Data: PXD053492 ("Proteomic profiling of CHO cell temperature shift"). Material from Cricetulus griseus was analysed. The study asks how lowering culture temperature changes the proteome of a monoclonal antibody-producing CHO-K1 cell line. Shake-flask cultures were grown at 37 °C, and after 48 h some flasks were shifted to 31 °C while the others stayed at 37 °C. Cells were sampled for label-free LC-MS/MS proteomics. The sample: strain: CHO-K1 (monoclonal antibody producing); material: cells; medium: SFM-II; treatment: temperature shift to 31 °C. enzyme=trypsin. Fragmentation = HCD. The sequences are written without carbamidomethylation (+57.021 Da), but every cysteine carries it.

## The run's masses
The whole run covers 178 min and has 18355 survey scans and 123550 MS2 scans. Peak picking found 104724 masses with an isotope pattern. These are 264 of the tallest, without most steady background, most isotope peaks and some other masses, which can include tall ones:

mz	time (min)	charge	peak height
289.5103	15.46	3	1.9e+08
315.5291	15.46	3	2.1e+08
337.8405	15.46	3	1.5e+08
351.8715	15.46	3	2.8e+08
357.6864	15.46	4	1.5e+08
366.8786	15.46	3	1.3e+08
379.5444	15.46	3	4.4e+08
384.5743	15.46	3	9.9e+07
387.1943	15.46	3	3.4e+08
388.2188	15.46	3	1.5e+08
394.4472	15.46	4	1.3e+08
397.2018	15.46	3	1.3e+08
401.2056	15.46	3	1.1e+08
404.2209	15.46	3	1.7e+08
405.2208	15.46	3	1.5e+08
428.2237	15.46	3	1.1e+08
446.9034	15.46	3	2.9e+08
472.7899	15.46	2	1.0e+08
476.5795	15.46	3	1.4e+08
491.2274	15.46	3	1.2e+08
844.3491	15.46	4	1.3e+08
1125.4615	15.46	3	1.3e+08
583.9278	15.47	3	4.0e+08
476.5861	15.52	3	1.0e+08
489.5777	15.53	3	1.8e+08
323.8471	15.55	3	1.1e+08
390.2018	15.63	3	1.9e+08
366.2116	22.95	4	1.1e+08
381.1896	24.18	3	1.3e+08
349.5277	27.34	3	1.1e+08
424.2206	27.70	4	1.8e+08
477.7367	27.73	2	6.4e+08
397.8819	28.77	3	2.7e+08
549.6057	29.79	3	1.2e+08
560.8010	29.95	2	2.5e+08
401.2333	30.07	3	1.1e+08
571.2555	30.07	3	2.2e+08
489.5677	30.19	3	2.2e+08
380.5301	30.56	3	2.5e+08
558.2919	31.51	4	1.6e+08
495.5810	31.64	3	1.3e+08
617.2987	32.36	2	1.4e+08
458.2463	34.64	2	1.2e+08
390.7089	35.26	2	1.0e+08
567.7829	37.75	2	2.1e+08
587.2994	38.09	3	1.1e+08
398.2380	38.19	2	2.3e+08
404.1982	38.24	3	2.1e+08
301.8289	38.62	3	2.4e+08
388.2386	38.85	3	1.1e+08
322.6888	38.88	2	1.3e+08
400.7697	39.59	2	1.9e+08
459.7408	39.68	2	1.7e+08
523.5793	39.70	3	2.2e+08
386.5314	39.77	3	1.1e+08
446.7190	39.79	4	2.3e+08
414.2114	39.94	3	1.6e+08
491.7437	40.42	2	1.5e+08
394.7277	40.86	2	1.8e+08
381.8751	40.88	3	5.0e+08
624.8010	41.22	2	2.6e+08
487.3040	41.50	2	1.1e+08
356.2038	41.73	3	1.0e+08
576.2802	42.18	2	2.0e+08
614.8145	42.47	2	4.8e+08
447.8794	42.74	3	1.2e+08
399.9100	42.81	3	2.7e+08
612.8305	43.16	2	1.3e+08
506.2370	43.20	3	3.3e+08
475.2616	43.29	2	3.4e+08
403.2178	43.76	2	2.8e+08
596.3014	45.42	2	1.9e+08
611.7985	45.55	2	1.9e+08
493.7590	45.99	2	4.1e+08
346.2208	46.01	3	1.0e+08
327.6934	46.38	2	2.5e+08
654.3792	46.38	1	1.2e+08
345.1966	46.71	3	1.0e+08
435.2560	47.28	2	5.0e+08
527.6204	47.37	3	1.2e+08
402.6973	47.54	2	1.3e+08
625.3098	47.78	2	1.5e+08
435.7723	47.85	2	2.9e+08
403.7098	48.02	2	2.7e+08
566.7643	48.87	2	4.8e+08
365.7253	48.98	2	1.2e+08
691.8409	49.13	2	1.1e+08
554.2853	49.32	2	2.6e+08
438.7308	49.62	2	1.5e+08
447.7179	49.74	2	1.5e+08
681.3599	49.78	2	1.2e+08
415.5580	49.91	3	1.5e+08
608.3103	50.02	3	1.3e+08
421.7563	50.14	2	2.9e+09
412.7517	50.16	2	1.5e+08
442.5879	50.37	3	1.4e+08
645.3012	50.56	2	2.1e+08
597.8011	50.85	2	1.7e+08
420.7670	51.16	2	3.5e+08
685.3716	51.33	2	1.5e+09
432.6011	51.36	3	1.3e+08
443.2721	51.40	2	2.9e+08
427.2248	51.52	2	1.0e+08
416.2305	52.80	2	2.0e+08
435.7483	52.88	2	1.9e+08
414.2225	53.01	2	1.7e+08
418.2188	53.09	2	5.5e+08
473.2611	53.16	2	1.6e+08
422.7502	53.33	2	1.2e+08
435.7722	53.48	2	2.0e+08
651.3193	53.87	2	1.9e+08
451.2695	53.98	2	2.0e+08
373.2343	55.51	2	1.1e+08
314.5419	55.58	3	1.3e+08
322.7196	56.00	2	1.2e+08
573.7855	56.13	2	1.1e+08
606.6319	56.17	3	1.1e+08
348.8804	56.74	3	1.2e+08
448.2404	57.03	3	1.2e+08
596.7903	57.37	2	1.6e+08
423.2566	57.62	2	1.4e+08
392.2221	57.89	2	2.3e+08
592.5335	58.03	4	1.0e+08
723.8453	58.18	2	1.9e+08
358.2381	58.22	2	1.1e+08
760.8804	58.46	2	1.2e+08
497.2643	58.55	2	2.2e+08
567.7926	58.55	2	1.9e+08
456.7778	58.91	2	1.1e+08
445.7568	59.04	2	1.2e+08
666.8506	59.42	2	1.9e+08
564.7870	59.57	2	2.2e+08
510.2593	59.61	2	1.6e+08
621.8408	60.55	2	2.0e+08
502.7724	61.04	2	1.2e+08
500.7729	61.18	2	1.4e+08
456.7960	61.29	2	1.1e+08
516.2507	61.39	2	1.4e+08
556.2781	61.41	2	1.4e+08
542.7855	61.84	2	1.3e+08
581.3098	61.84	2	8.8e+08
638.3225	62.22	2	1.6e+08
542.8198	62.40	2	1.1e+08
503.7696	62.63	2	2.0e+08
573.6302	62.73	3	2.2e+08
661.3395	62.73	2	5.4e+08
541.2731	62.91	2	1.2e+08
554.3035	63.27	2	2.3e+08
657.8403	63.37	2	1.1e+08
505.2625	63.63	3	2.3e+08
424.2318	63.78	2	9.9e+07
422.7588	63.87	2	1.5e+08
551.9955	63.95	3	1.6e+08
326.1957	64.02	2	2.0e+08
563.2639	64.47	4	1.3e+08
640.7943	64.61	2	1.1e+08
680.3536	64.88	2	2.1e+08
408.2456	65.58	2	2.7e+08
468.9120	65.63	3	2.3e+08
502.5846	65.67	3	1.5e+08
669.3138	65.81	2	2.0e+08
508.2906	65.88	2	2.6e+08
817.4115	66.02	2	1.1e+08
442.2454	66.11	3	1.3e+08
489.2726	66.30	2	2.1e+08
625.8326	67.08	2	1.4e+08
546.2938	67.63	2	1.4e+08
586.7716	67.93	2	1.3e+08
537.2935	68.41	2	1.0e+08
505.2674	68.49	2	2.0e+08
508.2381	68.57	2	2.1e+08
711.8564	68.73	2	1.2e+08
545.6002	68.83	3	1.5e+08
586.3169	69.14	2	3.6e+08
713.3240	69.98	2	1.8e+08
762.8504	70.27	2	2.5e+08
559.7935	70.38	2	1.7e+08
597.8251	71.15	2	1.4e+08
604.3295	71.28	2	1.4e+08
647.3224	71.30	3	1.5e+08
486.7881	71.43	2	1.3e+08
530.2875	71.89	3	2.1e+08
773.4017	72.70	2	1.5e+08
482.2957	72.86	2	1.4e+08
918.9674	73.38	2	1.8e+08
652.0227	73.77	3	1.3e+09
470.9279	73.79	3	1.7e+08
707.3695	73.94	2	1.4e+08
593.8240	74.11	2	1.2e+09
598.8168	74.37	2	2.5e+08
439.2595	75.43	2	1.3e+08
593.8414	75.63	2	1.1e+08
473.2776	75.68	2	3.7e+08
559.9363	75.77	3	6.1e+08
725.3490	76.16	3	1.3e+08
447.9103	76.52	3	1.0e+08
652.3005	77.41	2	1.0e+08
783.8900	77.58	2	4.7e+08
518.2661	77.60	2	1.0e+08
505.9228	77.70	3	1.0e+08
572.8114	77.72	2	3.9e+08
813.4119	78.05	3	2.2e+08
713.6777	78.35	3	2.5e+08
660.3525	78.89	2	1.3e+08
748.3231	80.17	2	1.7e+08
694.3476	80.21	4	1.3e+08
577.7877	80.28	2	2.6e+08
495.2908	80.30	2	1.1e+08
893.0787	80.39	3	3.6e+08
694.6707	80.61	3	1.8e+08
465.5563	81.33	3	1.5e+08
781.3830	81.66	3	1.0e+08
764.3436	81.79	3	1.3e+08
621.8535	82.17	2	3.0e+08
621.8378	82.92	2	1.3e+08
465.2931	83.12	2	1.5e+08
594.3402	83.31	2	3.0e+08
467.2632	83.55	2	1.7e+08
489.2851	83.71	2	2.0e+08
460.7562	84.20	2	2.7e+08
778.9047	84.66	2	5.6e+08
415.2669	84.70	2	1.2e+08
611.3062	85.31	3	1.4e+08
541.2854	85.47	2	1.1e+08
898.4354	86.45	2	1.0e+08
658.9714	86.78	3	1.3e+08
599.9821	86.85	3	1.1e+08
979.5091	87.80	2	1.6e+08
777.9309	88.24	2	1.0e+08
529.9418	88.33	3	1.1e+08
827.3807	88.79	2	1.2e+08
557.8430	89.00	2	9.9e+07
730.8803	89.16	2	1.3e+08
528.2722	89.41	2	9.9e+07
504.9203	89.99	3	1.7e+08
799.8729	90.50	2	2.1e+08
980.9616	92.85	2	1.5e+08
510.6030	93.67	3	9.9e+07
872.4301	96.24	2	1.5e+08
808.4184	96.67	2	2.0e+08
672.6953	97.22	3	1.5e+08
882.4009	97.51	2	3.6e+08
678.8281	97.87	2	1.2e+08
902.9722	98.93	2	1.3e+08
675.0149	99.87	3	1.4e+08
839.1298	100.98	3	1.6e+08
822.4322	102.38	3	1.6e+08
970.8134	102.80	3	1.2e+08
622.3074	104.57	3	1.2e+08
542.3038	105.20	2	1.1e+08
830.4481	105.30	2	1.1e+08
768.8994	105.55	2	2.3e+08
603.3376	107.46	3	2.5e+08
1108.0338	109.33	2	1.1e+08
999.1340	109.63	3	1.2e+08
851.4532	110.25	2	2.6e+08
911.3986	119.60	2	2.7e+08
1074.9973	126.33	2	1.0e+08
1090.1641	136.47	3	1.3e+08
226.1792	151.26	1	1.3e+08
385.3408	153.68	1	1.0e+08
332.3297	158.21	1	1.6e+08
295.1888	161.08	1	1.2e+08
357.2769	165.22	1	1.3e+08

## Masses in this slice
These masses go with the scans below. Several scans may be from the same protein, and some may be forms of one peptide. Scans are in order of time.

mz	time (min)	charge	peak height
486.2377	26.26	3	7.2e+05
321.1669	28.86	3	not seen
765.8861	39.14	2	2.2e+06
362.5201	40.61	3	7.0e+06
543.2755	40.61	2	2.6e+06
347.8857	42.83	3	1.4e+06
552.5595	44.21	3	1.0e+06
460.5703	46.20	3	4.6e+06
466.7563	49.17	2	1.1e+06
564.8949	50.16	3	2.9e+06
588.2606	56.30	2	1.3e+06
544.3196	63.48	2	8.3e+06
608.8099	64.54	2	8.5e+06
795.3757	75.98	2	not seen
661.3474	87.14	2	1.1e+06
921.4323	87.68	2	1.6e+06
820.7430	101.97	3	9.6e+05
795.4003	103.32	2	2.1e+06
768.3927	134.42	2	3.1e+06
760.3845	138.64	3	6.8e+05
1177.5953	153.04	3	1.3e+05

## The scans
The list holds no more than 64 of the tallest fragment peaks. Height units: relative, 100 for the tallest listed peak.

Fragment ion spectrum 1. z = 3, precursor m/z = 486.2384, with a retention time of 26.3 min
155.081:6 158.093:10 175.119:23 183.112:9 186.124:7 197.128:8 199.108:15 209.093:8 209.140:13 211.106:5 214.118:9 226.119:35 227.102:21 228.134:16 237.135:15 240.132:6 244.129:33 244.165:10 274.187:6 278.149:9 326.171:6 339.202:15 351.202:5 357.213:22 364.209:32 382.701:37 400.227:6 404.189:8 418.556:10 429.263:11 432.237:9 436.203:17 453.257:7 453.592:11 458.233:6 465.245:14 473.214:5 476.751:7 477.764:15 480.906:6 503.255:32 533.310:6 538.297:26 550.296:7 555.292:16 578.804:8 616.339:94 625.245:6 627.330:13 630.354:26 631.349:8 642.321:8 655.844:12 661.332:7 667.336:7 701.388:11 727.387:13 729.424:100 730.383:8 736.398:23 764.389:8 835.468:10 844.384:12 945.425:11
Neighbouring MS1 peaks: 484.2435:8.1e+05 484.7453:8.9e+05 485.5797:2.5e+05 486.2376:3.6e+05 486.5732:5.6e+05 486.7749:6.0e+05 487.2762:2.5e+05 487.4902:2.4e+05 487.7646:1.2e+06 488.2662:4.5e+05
Marked peaks: 211.106 b_2-17; 228.134 b_2; 278.149 y_5^2+; 458.233 y_4; 473.214 y_9^2+; 555.292 y_5; 642.321 y_6; 844.384 y_8; 945.425 y_9
What it could be:
  LNVNATDSSPSSHK | 90%

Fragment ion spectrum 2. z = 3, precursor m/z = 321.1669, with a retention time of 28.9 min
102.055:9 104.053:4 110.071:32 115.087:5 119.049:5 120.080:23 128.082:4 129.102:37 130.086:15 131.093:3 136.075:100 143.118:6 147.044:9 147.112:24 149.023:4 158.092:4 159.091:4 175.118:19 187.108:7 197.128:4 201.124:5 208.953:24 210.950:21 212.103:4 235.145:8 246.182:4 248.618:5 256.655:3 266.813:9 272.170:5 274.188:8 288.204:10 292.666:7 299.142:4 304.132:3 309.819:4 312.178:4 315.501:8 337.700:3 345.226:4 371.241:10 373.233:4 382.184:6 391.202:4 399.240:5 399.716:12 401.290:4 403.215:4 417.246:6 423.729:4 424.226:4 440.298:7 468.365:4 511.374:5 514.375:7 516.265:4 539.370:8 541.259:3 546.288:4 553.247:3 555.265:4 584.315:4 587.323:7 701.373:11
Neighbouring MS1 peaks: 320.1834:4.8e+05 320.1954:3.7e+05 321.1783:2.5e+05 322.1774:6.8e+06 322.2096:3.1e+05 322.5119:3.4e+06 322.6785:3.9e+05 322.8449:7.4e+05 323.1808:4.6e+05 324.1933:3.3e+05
Marked peaks: 110.071 immonium H; 120.080 immonium F; 129.102 y_1-18; 130.086 y_1-17; 136.075 immonium Y; 147.112 y_1; 197.128 y_3^2+; 246.182 y_2; 266.813 y_7^3+; 391.202 y_7-17^2+; 399.716 y_7^2+; 553.247 int PNGHF; 587.323 y_5; 701.373 y_6
What it could be:
  YPNGHFVK | 99%

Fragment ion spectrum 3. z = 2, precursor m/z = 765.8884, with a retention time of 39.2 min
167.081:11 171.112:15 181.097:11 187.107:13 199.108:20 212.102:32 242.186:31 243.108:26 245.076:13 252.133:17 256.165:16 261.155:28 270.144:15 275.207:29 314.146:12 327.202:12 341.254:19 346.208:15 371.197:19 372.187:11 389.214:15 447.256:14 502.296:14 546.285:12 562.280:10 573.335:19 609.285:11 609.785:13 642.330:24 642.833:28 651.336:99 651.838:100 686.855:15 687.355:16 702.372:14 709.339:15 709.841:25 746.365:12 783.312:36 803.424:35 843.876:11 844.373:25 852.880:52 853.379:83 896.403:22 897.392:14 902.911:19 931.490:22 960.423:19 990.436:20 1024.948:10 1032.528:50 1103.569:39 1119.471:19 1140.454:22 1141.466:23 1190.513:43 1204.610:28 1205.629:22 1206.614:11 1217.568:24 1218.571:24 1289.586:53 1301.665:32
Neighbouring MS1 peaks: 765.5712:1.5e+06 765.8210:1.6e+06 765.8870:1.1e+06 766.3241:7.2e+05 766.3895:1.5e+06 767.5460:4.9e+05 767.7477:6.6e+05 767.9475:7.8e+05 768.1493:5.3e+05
Marked peaks: 212.102 b_3-18; 252.133 int APT-18; 261.155 y_2; 270.144 int APT; 372.187 y_3-17; 389.214 y_3; 502.296 y_4; 573.335 y_5; 642.330 y_12-18^2+; 642.833 y_12-18^2+ isotope; 651.336 y_12^2+; 651.838 y_12^2+ isotope; 686.855 y_13^2+; 687.355 y_13^2+ isotope; 702.372 y_6; 803.424 y_7; 931.490 y_8; 1032.528 y_9; 1103.569 y_10; 1204.610 y_11; 1301.665 y_12
What it could be:
  ASAPTATQTEALQNK | 99%

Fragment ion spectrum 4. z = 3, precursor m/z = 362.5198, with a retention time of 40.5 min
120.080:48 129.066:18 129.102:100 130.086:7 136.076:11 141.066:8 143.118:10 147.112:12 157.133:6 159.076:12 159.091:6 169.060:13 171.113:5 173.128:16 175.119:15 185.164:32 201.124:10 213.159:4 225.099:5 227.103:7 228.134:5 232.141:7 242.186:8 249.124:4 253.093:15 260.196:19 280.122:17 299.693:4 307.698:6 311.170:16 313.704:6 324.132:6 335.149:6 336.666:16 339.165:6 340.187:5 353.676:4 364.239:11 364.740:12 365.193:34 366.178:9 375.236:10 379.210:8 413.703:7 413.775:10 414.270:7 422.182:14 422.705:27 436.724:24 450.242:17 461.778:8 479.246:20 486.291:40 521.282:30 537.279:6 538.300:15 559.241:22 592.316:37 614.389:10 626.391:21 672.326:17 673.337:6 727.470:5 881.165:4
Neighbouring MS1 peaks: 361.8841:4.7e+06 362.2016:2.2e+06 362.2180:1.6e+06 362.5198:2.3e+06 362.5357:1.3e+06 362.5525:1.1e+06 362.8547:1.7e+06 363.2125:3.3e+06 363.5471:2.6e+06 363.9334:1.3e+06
Marked peaks: 120.080 immonium F; 129.066 b_2; 175.119 y_1; 232.141 y_2; 324.132 int DHA; 339.165 b_4-18; 365.193 y_7^2+; 366.178 int IDH; 379.210 y_3; 413.703 y_8-18^2+; 422.705 y_8^2+; 450.242 y_4; 479.246 y_9^2+; 521.282 y_5; 592.316 y_6
What it could be:
  GAIDHAAAFGR | 99%

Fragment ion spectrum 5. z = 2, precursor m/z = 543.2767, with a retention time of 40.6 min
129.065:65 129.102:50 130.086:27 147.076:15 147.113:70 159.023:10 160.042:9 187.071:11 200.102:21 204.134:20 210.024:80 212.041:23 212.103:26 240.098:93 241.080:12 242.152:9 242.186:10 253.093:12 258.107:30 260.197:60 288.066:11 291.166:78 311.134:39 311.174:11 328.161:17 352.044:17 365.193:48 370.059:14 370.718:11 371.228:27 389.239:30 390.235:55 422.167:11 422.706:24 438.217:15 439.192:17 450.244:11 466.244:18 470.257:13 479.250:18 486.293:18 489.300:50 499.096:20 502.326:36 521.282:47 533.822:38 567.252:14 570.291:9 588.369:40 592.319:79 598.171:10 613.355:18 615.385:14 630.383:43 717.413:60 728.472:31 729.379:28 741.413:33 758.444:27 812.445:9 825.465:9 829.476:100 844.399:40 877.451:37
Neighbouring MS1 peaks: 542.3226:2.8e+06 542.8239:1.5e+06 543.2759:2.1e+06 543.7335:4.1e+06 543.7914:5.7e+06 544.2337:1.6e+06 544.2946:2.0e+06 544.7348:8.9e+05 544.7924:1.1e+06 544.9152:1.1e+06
The same neutral mass as scan 4, at another charge and at about the same time. Shared peaks include that scan's b_2, y_4, y_5, y_6, y_7^2+, y_8^2+ and y_9^2+.
Marked peaks: 129.065 b_2; 242.152 b_3; 365.193 y_7^2+; 422.706 y_8^2+; 450.244 y_4; 479.250 y_9^2+; 521.282 y_5; 592.319 y_6; 729.379 y_7; 844.399 y_8
What it could be:
  GAIDHAAAFGR | 99%
Probable second peptide in the scan: EQAQQIELK/2 at m/z 543.79, with 147.113 y_1; 258.107 b_2; 260.197 y_2; 389.239 y_3; 502.326 y_4; 630.383 y_5; 758.444 y_6; 829.476 y_7

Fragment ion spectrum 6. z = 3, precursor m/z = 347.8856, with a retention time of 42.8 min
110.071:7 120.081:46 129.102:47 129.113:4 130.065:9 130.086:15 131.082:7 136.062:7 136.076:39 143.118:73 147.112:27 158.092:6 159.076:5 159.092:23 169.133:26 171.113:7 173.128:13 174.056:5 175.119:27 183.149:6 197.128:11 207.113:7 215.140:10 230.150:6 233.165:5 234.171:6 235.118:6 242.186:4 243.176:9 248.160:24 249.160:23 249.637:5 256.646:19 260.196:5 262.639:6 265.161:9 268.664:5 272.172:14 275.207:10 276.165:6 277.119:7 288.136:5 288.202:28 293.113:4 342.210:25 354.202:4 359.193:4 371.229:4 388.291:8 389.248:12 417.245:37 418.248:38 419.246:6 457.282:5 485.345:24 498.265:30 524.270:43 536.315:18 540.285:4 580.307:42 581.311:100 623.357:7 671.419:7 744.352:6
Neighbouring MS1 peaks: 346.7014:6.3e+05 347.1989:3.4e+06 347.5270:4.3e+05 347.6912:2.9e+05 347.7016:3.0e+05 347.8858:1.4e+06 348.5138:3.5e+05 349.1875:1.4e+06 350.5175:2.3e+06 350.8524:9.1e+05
Marked peaks: 129.102 y_1-18; 130.086 y_1-17; 147.112 y_1; 159.092 immonium W; 242.186 b_2; 243.176 y_4^2+; 275.207 y_2; 342.210 parent-17^3+; 354.202 b_3-17; 371.229 b_3; 388.291 y_3; 457.282 y_7^2+; 485.345 y_4; 540.285 b_4-17; 671.419 y_5
What it could be:
  KLEWPLKK | 99%

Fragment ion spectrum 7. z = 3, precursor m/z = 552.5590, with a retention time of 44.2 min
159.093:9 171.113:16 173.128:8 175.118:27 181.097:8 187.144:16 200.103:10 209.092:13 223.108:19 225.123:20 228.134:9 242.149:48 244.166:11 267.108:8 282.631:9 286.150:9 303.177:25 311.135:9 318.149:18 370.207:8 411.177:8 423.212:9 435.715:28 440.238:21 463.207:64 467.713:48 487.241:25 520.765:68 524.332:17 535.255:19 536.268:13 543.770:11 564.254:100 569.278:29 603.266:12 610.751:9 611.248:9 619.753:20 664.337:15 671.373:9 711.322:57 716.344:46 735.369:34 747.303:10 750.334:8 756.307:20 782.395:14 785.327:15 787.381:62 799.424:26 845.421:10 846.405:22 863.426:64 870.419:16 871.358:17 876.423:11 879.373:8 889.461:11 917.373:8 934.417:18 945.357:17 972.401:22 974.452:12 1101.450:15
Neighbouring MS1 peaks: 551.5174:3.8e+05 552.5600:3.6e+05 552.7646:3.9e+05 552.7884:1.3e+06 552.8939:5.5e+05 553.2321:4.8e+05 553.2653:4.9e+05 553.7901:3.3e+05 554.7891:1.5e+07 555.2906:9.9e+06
Marked peaks: 159.093 immonium W; 175.118 y_1; 282.631 y_4^2+; 286.150 y_2-17; 303.177 y_2; 411.177 int SWH; 463.207 y_3; 564.254 y_4; 610.751 y_9-18^2+; 611.248 y_9-17^2+; 619.753 y_9^2+; 711.322 y_5; 747.303 y_11-18^2+; 756.307 y_11^2+; 785.327 b_7; 871.358 y_6; 945.357 b_8; 972.401 y_7; 1101.450 y_8
What it could be:
  GSSWHETCFTCQR | 99%
Probable second peptide in the scan: GLM[Oxidation]AFEHQR/2 at m/z 552.76, with 171.113 b_2; 318.149 b_3; 440.238 y_3; 569.278 y_4; 716.344 y_5; 787.381 y_6; 934.417 y_7

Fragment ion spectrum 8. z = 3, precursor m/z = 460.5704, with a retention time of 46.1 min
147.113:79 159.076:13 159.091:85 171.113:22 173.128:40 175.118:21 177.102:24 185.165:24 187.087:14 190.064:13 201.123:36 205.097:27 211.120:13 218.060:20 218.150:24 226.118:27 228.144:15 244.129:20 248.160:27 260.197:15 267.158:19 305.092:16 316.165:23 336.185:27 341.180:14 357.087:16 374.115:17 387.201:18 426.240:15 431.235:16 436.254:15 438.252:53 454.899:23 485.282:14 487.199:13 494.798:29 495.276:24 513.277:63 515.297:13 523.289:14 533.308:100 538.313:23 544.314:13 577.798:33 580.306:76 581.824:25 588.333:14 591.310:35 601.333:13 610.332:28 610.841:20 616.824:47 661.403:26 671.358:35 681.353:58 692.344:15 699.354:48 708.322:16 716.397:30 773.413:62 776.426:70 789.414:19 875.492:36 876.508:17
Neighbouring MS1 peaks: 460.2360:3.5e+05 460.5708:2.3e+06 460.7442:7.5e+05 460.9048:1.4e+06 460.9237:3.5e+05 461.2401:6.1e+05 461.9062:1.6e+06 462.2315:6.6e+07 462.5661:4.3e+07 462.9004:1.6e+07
Marked peaks: 147.113 y_1; 190.064 a_2; 201.123 y_2-17; 218.060 b_2; 218.150 y_2; 267.158 y_5^2+; 305.092 b_3; 316.165 int PFA; 341.180 int DKP; 374.115 b_4-18; 387.201 int PFAA; 436.254 y_4; 438.252 y_8^2+; 454.899 parent-17^3+; 487.199 b_5-18; 494.798 y_9^2+; 533.308 y_5; 538.313 y_10^2+; 581.824 y_11^2+; 601.333 y_12-18^2+; 610.332 y_12^2+; 661.403 y_6; 776.426 y_7; 875.492 y_8
What it could be:
  CGSSLVDKPFAAK | 99%

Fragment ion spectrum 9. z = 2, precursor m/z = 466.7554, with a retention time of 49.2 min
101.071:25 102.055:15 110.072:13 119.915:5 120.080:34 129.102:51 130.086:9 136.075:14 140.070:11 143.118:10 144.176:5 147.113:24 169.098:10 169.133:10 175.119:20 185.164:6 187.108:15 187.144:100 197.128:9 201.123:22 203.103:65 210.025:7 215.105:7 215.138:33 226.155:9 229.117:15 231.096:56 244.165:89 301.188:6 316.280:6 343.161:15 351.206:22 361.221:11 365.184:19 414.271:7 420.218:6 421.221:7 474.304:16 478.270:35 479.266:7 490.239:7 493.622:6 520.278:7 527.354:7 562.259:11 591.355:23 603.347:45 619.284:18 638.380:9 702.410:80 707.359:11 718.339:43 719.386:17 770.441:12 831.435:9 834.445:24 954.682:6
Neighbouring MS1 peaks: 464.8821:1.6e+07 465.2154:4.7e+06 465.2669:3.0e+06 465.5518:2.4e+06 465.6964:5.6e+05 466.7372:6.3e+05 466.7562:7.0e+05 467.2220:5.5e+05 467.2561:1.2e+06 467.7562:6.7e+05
Marked peaks: 102.055 immonium E; 175.119 y_1; 203.103 a_2; 231.096 b_2; 361.221 y_3; 474.304 y_4; 603.347 y_5; 702.410 y_6
What it could be:
  TEVELSVR | 99%

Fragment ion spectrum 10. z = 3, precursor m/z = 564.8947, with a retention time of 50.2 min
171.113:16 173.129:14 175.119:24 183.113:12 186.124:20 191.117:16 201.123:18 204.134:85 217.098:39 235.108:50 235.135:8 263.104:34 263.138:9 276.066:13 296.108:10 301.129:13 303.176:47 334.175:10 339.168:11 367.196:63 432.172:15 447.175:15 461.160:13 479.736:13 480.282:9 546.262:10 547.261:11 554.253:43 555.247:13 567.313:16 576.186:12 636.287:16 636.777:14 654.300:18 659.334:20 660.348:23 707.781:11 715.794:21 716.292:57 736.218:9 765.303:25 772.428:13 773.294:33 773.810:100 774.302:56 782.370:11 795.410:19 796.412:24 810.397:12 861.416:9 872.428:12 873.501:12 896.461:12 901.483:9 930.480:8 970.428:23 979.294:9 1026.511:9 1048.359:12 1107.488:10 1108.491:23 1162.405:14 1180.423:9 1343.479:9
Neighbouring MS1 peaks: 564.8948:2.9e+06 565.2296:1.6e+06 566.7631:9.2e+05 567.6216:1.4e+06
Marked peaks: 186.124 y_2-18; 204.134 y_2; 235.108 a_2; 263.104 b_2; 334.175 int LYG; 367.196 y_3; 461.160 int CYH; 480.282 y_4; 554.253 y_9^2+; 567.313 y_5; 576.186 int DCYH; 715.794 y_11^2+; 810.397 y_7; 970.428 y_8; 1107.488 y_9
What it could be:
  FDCYHCNESLYGK | 99%

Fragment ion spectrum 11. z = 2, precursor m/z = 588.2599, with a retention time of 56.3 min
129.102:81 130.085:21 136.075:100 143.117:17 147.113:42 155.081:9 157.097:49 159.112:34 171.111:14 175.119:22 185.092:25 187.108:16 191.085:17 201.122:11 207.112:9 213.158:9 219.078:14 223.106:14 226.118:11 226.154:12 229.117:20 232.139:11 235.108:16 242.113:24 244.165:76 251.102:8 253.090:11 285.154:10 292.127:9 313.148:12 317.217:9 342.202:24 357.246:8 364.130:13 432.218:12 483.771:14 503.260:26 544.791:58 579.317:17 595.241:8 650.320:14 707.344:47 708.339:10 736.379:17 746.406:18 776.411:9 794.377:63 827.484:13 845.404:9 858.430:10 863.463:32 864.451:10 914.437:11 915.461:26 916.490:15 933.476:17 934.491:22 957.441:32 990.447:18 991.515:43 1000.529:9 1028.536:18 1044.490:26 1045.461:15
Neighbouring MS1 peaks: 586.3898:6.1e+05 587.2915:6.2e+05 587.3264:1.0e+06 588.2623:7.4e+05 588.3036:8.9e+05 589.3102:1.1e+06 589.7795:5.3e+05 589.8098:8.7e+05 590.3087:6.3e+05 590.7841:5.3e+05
Marked peaks: 136.075 immonium Y; 175.119 y_1; 191.085 a_2; 219.078 b_2; 232.139 y_2; 292.127 int SGF; 364.130 b_3-18; 432.218 y_4; 503.260 y_5; 650.320 y_6; 707.344 y_7; 794.377 y_8; 957.441 y_9
What it could be:
  MSYSGFAAEGR | 99%

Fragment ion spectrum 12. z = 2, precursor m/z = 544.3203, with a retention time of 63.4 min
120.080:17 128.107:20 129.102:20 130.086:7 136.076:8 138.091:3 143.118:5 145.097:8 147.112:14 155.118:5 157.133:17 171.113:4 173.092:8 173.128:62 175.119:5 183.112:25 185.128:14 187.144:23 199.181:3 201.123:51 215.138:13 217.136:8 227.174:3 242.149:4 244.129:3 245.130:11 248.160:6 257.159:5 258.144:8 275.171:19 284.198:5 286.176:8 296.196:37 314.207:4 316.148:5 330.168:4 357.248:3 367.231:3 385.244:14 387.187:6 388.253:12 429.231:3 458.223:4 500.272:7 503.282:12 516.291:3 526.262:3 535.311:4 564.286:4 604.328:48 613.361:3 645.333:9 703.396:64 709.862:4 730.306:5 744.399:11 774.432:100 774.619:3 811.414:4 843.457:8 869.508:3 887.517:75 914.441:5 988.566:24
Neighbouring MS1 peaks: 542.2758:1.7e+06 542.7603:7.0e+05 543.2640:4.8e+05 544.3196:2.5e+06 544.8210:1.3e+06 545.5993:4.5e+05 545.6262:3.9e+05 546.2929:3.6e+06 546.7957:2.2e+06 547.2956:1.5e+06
Marked peaks: 129.102 y_1-18; 130.086 y_1-17; 143.118 int AV-28; 147.112 y_1; 157.133 int LA-28; 171.113 int AV; 173.128 a_2; 183.112 b_2-18; 185.128 int LA; 187.144 int TL-28; 201.123 b_2; 215.138 int TL; 242.149 int IQ; 257.159 y_2-18; 258.144 y_2-17; 275.171 y_2; 284.198 int LAV; 286.176 int TLA; 296.196 b_3-18; 314.207 b_3; 316.148 int VTD; 330.168 int TDI; 357.248 a_4; 367.231 b_4-18; 385.244 b_4; 387.187 int AVTD; 388.253 y_3; 429.231 int VTDI; 458.223 int TDIQ; 503.282 y_4; 535.311 parent-18^2+; 604.328 y_5; 703.396 y_6; 774.432 y_7; 869.508 y_8-18; 887.517 y_8; 988.566 y_9
What it could be:
  VTLAVTDIQK | 99%

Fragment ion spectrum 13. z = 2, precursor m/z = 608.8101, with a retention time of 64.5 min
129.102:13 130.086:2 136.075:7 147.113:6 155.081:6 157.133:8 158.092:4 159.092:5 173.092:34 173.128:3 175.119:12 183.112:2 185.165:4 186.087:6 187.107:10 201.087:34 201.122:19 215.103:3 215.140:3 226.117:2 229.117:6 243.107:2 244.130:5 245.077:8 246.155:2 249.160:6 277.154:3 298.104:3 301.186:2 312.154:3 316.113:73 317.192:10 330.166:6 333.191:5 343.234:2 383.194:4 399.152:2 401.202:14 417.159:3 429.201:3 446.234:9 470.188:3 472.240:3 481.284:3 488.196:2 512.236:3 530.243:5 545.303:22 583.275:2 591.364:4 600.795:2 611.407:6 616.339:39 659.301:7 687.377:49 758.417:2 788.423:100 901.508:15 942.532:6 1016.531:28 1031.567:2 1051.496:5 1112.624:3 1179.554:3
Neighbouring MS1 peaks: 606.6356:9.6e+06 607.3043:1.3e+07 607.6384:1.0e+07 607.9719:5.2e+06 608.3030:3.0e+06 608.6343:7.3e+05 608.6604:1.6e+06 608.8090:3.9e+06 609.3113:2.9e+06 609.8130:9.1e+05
Marked peaks: 158.092 y_1-17; 173.092 a_2; 175.119 y_1; 201.087 b_2; 201.122 int DI-28; 215.140 int IT; 226.117 int TAA-18; 229.117 int DI; 244.130 int TAA; 245.077 int ED; 246.155 y_2; 298.104 b_3-18; 312.154 int DIT-18; 316.113 b_3; 317.192 y_3; 330.166 int DIT; 401.202 a_4; 429.201 b_4; 446.234 y_4; 512.236 b_5-18; 530.243 b_5; 545.303 y_5; 583.275 b_6-18; 616.339 y_6; 687.377 y_7; 788.423 y_8; 901.508 y_9; 1016.531 y_10
What it could be:
  AEDITAAVEAAR | 99%

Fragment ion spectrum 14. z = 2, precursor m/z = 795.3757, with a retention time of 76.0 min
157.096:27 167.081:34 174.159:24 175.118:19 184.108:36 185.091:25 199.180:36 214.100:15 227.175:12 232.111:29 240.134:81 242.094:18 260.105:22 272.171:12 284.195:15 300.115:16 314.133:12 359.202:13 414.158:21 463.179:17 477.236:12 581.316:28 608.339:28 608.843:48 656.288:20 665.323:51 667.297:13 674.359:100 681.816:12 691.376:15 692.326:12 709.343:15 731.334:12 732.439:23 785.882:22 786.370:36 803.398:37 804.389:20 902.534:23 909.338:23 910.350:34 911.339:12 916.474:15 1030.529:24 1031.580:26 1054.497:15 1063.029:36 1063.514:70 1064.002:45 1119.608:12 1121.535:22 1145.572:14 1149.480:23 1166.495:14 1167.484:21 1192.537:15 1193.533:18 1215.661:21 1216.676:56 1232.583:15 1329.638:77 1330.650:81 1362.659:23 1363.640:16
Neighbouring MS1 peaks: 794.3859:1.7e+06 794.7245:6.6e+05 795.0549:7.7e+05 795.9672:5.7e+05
Marked peaks: 175.118 y_1; 232.111 a_2; 242.094 b_2-18; 260.105 b_2; 272.171 y_2; 359.202 y_3; 414.158 int PSDN; 656.288 int PSDNLE; 665.323 y_12^2+; 674.359 y_6; 803.398 y_7; 1030.529 y_9; 1232.583 y_11; 1329.638 y_12; 1330.650 y_12 isotope
What it could be:
  QMPSDNLEPAFSPR via the M+1 peak | 99%

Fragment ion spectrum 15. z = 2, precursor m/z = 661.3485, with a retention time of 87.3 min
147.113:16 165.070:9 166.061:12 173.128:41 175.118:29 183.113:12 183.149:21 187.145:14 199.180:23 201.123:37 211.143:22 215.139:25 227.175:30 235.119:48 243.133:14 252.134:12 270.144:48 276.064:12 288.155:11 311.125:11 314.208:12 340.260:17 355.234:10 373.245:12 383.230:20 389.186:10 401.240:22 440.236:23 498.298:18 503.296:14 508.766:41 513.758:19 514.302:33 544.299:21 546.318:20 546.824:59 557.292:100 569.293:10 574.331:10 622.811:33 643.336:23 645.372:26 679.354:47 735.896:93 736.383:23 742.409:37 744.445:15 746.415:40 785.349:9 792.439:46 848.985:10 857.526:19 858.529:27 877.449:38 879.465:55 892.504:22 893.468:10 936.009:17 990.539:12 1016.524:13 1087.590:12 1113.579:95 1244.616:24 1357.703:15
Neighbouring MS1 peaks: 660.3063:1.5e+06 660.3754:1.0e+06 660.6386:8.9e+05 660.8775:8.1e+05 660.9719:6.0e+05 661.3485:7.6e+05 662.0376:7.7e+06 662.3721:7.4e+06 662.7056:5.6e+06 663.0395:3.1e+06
Marked peaks: 175.118 y_1; 503.296 y_5; 544.299 y_11^2+; 574.331 y_6; 645.372 y_7; 746.415 y_8; 877.449 y_9; 990.539 y_10; 1087.590 y_11
What it could be:
  FSPLMTAAGLGTR | 90%
Probable second peptide in the scan: LSSLIILMPHHVEPLER/3 at m/z 662.04, with 201.123 b_2; 288.155 b_3; 401.240 b_4; 643.336 y_5; 742.409 y_6; 879.465 y_7; 1016.524 y_8; 1113.579 y_9; 1244.616 y_10; 1357.703 y_11

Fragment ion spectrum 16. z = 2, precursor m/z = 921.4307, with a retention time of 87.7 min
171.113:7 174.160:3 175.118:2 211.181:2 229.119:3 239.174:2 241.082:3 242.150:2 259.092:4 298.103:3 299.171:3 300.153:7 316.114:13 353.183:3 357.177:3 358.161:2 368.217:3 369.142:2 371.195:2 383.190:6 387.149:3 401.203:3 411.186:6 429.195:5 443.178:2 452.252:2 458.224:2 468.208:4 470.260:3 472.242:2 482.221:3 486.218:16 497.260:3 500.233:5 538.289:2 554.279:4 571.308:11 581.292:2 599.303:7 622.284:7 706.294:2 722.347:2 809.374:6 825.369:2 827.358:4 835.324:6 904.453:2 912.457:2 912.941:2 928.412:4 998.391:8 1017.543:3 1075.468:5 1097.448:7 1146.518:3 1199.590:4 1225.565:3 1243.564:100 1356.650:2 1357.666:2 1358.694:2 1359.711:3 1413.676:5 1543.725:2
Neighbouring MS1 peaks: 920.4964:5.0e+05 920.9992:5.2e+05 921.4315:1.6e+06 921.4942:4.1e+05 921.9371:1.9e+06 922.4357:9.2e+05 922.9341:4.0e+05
Marked peaks: 171.113 b_2; 229.119 int VE; 241.082 int EE-18; 259.092 int EE; 298.103 int EEG-18; 300.153 b_3; 316.114 int EEG; 358.161 int VEE; 401.203 a_4; 411.186 b_4-18; 429.195 b_4; 458.224 a_5; 468.208 b_5-18; 486.218 b_5; 538.289 y_4; 571.308 a_6; 581.292 b_6-18; 599.303 b_6; 622.284 y_10^2+; 827.358 y_6; 928.412 y_7; 1075.468 y_8; 1146.518 y_9; 1225.565 y_10-18; 1243.564 y_10; 1356.650 y_11; 1413.676 y_12
What it could be:
  AVEEGIPAFTCEEYVK | 99%

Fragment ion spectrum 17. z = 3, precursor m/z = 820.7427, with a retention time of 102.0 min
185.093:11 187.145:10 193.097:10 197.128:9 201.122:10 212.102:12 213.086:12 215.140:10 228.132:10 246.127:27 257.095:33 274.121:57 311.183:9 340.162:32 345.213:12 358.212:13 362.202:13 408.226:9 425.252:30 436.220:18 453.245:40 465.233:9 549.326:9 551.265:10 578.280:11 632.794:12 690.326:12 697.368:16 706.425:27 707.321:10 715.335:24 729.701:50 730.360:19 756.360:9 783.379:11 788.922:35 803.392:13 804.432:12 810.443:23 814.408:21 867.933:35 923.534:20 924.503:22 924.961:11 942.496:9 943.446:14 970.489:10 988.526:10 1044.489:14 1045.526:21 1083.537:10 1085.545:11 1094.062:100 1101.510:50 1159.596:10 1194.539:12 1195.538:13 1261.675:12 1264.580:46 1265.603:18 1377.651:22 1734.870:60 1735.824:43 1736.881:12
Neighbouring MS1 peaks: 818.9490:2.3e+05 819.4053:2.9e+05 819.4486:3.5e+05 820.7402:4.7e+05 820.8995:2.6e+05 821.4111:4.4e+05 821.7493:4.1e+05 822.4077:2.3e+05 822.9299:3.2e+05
Marked peaks: 212.102 int PGG; 246.127 a_2; 274.121 b_2; 340.162 int PGGQ; 358.212 int LPF; 362.202 y_3; 453.245 int PGGQL; 551.265 y_10^2+; 578.280 y_5; 632.794 y_11^2+; 715.335 y_6; 814.408 y_7; 867.933 y_15^2+; 943.446 y_8; 970.489 b_9; 988.526 y_17^2+; 1044.489 y_9; 1045.526 y_19^2+; 1085.545 y_20-17^2+; 1094.062 y_20^2+; 1101.510 y_10; 1264.580 y_11; 1377.651 y_12; 1734.870 y_15
What it could be:
  LCPGGQLPFLLYGTEVHTDTNK | 99%

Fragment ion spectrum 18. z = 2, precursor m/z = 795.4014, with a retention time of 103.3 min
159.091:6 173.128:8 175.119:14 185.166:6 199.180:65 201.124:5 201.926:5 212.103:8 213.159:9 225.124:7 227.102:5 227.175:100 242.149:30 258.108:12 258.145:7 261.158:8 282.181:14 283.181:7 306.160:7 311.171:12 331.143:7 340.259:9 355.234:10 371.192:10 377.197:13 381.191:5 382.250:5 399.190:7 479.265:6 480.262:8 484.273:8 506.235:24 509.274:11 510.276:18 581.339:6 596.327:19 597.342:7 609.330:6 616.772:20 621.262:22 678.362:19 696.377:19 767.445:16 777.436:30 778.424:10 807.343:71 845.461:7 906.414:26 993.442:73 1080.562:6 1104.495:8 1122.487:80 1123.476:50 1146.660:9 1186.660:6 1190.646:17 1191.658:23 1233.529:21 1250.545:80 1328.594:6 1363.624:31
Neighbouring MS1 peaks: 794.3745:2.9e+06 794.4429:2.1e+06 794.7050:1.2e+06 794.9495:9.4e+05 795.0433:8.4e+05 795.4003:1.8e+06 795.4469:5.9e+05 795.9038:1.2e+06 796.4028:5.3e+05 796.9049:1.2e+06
Marked peaks: 159.091 immonium W; 175.119 y_1; 199.180 a_2; 227.175 b_2; 242.149 int IQ; 258.108 int QE; 306.160 y_2; 340.259 b_3; 355.234 int LIQ; 371.192 int IQE; 377.197 y_3; 484.273 int LIQE; 506.235 y_4; 616.772 y_10-18^2+; 621.262 y_5; 807.343 y_6; 906.414 y_7; 993.442 y_8; 1122.487 y_9; 1233.529 y_10-17; 1250.545 y_10; 1363.624 y_11
What it could be:
  LLIQESVWDEAMR | 99%

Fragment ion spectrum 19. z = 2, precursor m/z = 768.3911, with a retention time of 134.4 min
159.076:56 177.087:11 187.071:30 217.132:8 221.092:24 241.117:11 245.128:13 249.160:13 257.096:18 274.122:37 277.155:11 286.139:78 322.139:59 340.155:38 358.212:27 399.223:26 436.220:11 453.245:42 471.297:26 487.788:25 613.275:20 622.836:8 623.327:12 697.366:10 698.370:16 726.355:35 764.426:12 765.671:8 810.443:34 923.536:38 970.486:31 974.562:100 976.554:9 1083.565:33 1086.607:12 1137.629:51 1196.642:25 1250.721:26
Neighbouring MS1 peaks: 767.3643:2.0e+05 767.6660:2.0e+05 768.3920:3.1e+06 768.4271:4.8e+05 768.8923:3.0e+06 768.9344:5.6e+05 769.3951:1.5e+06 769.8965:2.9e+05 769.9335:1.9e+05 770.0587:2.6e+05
Relative to scan 17, the neutral mass is about 924.44 Da lighter. Recurring here: that scan's b_2 and b_9. Moved by the same mass: scan 17's y_15 to 810.443 (y_7 here).
Marked peaks: 159.076 y_2-18; 177.087 y_2; 274.122 b_2; 322.139 y_3-18; 340.155 y_3; 358.212 int LPF; 453.245 int PGGQL; 471.297 int LPFL; 613.275 b_6; 698.370 a_7; 726.355 b_7; 810.443 y_7; 923.536 y_8; 970.486 b_9; 1083.565 b_10; 1196.642 b_11
What it could be:
  LCPGGQLPFLLYGT | 90%

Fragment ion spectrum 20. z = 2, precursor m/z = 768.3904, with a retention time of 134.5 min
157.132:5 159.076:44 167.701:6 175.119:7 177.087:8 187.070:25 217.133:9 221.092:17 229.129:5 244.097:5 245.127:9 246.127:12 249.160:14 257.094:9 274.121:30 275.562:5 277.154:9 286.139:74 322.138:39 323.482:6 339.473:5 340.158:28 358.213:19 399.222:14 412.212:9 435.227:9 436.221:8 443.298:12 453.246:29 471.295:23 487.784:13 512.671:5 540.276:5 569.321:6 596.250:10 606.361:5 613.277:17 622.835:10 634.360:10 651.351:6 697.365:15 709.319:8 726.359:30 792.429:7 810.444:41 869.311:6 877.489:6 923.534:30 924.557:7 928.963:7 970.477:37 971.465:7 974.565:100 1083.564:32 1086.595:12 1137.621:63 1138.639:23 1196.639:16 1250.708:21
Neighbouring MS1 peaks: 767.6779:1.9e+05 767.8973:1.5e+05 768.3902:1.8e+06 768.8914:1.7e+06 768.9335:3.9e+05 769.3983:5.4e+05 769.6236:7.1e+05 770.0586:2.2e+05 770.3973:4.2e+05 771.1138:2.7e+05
The same precursor as scan 19 and at about the same time. Recurring here: scan 19's b_6, b_7, b_9, b_10, b_11, y_2, y_7 and y_8.
Marked peaks: 159.076 y_2-18; 177.087 y_2; 246.127 a_2; 274.121 b_2; 322.138 y_3-18; 358.213 int LPF; 435.227 y_4-18; 453.246 int PGGQL; 471.295 int LPFL; 596.250 b_6-17; 613.277 b_6; 634.360 int PFLLY; 726.359 b_7; 792.429 y_7-18; 810.444 y_7; 923.534 y_8; 970.477 b_9; 1083.564 b_10; 1196.639 b_11
What it could be:
  LCPGGQLPFLLYGT | 90%

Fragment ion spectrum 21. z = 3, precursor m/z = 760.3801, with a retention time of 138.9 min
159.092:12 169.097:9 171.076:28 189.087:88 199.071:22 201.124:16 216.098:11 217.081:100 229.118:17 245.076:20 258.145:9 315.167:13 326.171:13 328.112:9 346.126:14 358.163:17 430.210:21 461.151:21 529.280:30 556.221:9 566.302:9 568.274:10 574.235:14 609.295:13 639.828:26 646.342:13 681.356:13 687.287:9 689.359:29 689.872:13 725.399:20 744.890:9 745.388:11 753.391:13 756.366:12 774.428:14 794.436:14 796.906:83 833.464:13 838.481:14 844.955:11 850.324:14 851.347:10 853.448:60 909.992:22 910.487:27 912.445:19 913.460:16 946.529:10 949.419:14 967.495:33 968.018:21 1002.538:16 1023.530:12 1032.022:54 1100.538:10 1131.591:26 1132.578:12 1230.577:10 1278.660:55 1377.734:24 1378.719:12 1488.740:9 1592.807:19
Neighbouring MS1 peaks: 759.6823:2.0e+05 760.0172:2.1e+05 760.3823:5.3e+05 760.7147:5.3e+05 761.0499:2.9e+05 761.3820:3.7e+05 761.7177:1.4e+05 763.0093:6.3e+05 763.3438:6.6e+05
Marked peaks: 189.087 a_2; 199.071 b_2-18; 201.124 int LS; 216.098 int SQ; 217.081 b_2; 229.118 int DL; 245.076 int ED; 258.145 y_2-18; 315.167 y_5-17^2+; 328.112 b_3-18; 346.126 b_3; 461.151 b_4; 556.221 b_5-18; 566.302 y_9^2+; 574.235 b_5; 639.828 y_10^2+; 646.342 y_5; 689.359 y_11^2+; 744.890 y_12-17^2+; 745.388 y_12-17^2+ isotope; 753.391 y_12^2+; 774.428 y_6; 796.906 y_13^2+; 844.955 y_14-17^2+; 853.448 y_14^2+; 909.992 y_15^2+; 910.487 y_15^2+ isotope; 967.495 y_16^2+; 1002.538 y_8; 1023.530 y_17-17^2+; 1032.022 y_17^2+; 1131.591 y_9; 1278.660 y_10; 1377.734 y_11; 1488.740 y_12-17; 1592.807 y_13
What it could be:
  SEEDLLSQVFEDIKQELEK | 99%

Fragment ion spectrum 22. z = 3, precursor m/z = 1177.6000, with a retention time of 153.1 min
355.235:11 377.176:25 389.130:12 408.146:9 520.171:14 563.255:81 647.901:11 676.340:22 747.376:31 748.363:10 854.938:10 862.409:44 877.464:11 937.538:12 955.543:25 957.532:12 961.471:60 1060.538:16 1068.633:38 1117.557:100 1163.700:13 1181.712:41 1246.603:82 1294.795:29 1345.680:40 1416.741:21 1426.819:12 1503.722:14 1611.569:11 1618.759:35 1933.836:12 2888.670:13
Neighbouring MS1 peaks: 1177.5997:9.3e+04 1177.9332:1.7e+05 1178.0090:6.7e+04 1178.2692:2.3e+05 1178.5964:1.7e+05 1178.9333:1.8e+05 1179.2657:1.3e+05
Marked peaks: 355.235 b_4; 377.176 y_3; 389.130 int DSAD; 563.255 y_4; 676.340 y_5; 747.376 y_6; 862.409 y_7; 937.538 b_10-18; 955.543 b_10; 961.471 y_8; 1060.538 y_9; 1068.633 b_11; 1117.557 y_10; 1163.700 b_12-18; 1181.712 b_12; 1246.603 y_11; 1294.795 b_13; 1345.680 y_12; 1503.722 y_14; 1618.759 y_15
What it could be:
  LGLALGTESLLLLMDSADVDSAVEGVVDAIWSDR | 99%

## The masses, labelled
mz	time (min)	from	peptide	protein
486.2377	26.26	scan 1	LNVNATDSSPSSHK	General transcription factor IIH subunit 1 (A0A061IDM7)
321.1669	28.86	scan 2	YPNGHFVK	Exosome complex exonuclease RRP44 (A0A8C2MWB4)
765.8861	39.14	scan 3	ASAPTATQTEALQNK	Pyridoxal-dependent decarboxylase domain-containing protein 1 (A0A061IPF9)
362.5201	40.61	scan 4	GAIDHAAAFGR	Glod4
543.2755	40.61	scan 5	GAIDHAAAFGR	Glod4
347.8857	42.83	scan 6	KLEWPLKK	Glod4
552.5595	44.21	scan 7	GSSWHETCFTCQR	Fhl2
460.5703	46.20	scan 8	CGSSLVDKPFAAK	Fhl2
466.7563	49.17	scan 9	TEVELSVR	Aldh16a1
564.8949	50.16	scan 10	FDCYHCNESLYGK	Fhl2
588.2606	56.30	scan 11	MSYSGFAAEGR	Abraxas2
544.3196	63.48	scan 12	VTLAVTDIQK	Glod4
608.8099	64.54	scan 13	AEDITAAVEAAR	Aldh16a1
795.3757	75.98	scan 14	QMPSDNLEPAFSPR via the M+1 peak	Abraxas2
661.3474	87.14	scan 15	FSPLMTAAGLGTR	Pyridoxal-dependent decarboxylase domain-containing protein 1 (A0A061IPF9)
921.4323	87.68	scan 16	AVEEGIPAFTCEEYVK	Exosome complex exonuclease RRP44 (A0A8C2MWB4)
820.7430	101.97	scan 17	LCPGGQLPFLLYGTEVHTDTNK	Clic1
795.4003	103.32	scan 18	LLIQESVWDEAMR	Aldh16a1
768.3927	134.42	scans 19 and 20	LCPGGQLPFLLYGT	Clic1
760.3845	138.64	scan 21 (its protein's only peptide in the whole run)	SEEDLLSQVFEDIKQELEK	Nicotinamide riboside kinase 1 isoform X2 (A0A9J7JIQ8) (rests on one peptide)
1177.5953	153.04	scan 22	LGLALGTESLLLLMDSADVDSAVEGVVDAIWSDR	Aldh16a1

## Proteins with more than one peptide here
- Scans 2 and 16: 2 peptides of Exosome complex exonuclease RRP44 (A0A8C2MWB4). These scans cover residues 184-199 and 411-418 of its 958 residues.
- Scans 3 and 15: 2 peptides of Pyridoxal-dependent decarboxylase domain-containing protein 1 (H671_1g2072, A0A061IPF9). These scans cover residues 459-471 and 755-769 of its 805 residues.
- Scans 4, 5, 6 and 12: 3 peptides of Glyoxalase domain-containing protein 4 (Glod4, G3HTG9). These scans cover residues 102-109, 141-150 and 191-201 of its 298 residues.
- Scans 7, 8 and 10: 3 peptides of Four and a half LIM domains 2 (Fhl2, G3H5P2). These scans cover residues 5-17, 71-83 and 119-131 of its 279 residues.
- Scans 9, 13, 18 and 22: 4 peptides of Aldehyde dehydrogenase family 16 member A1 (Aldh16a1, G3I000). These scans cover residues 76-87, 269-302, 309-321 and 622-629 of its 802 residues.
- Scans 11 and 14: 2 peptides of BRISC complex subunit Abraxas 2 (Abraxas2, A0A9J7FTA0). These scans cover residues 278-302 of its 424 residues.
- Scans 17, 19 and 20: 2 peptides of Chloride intracellular channel protein (Clic1, A0A9J7HCK9). These scans cover residues 58-79 of its 252 residues.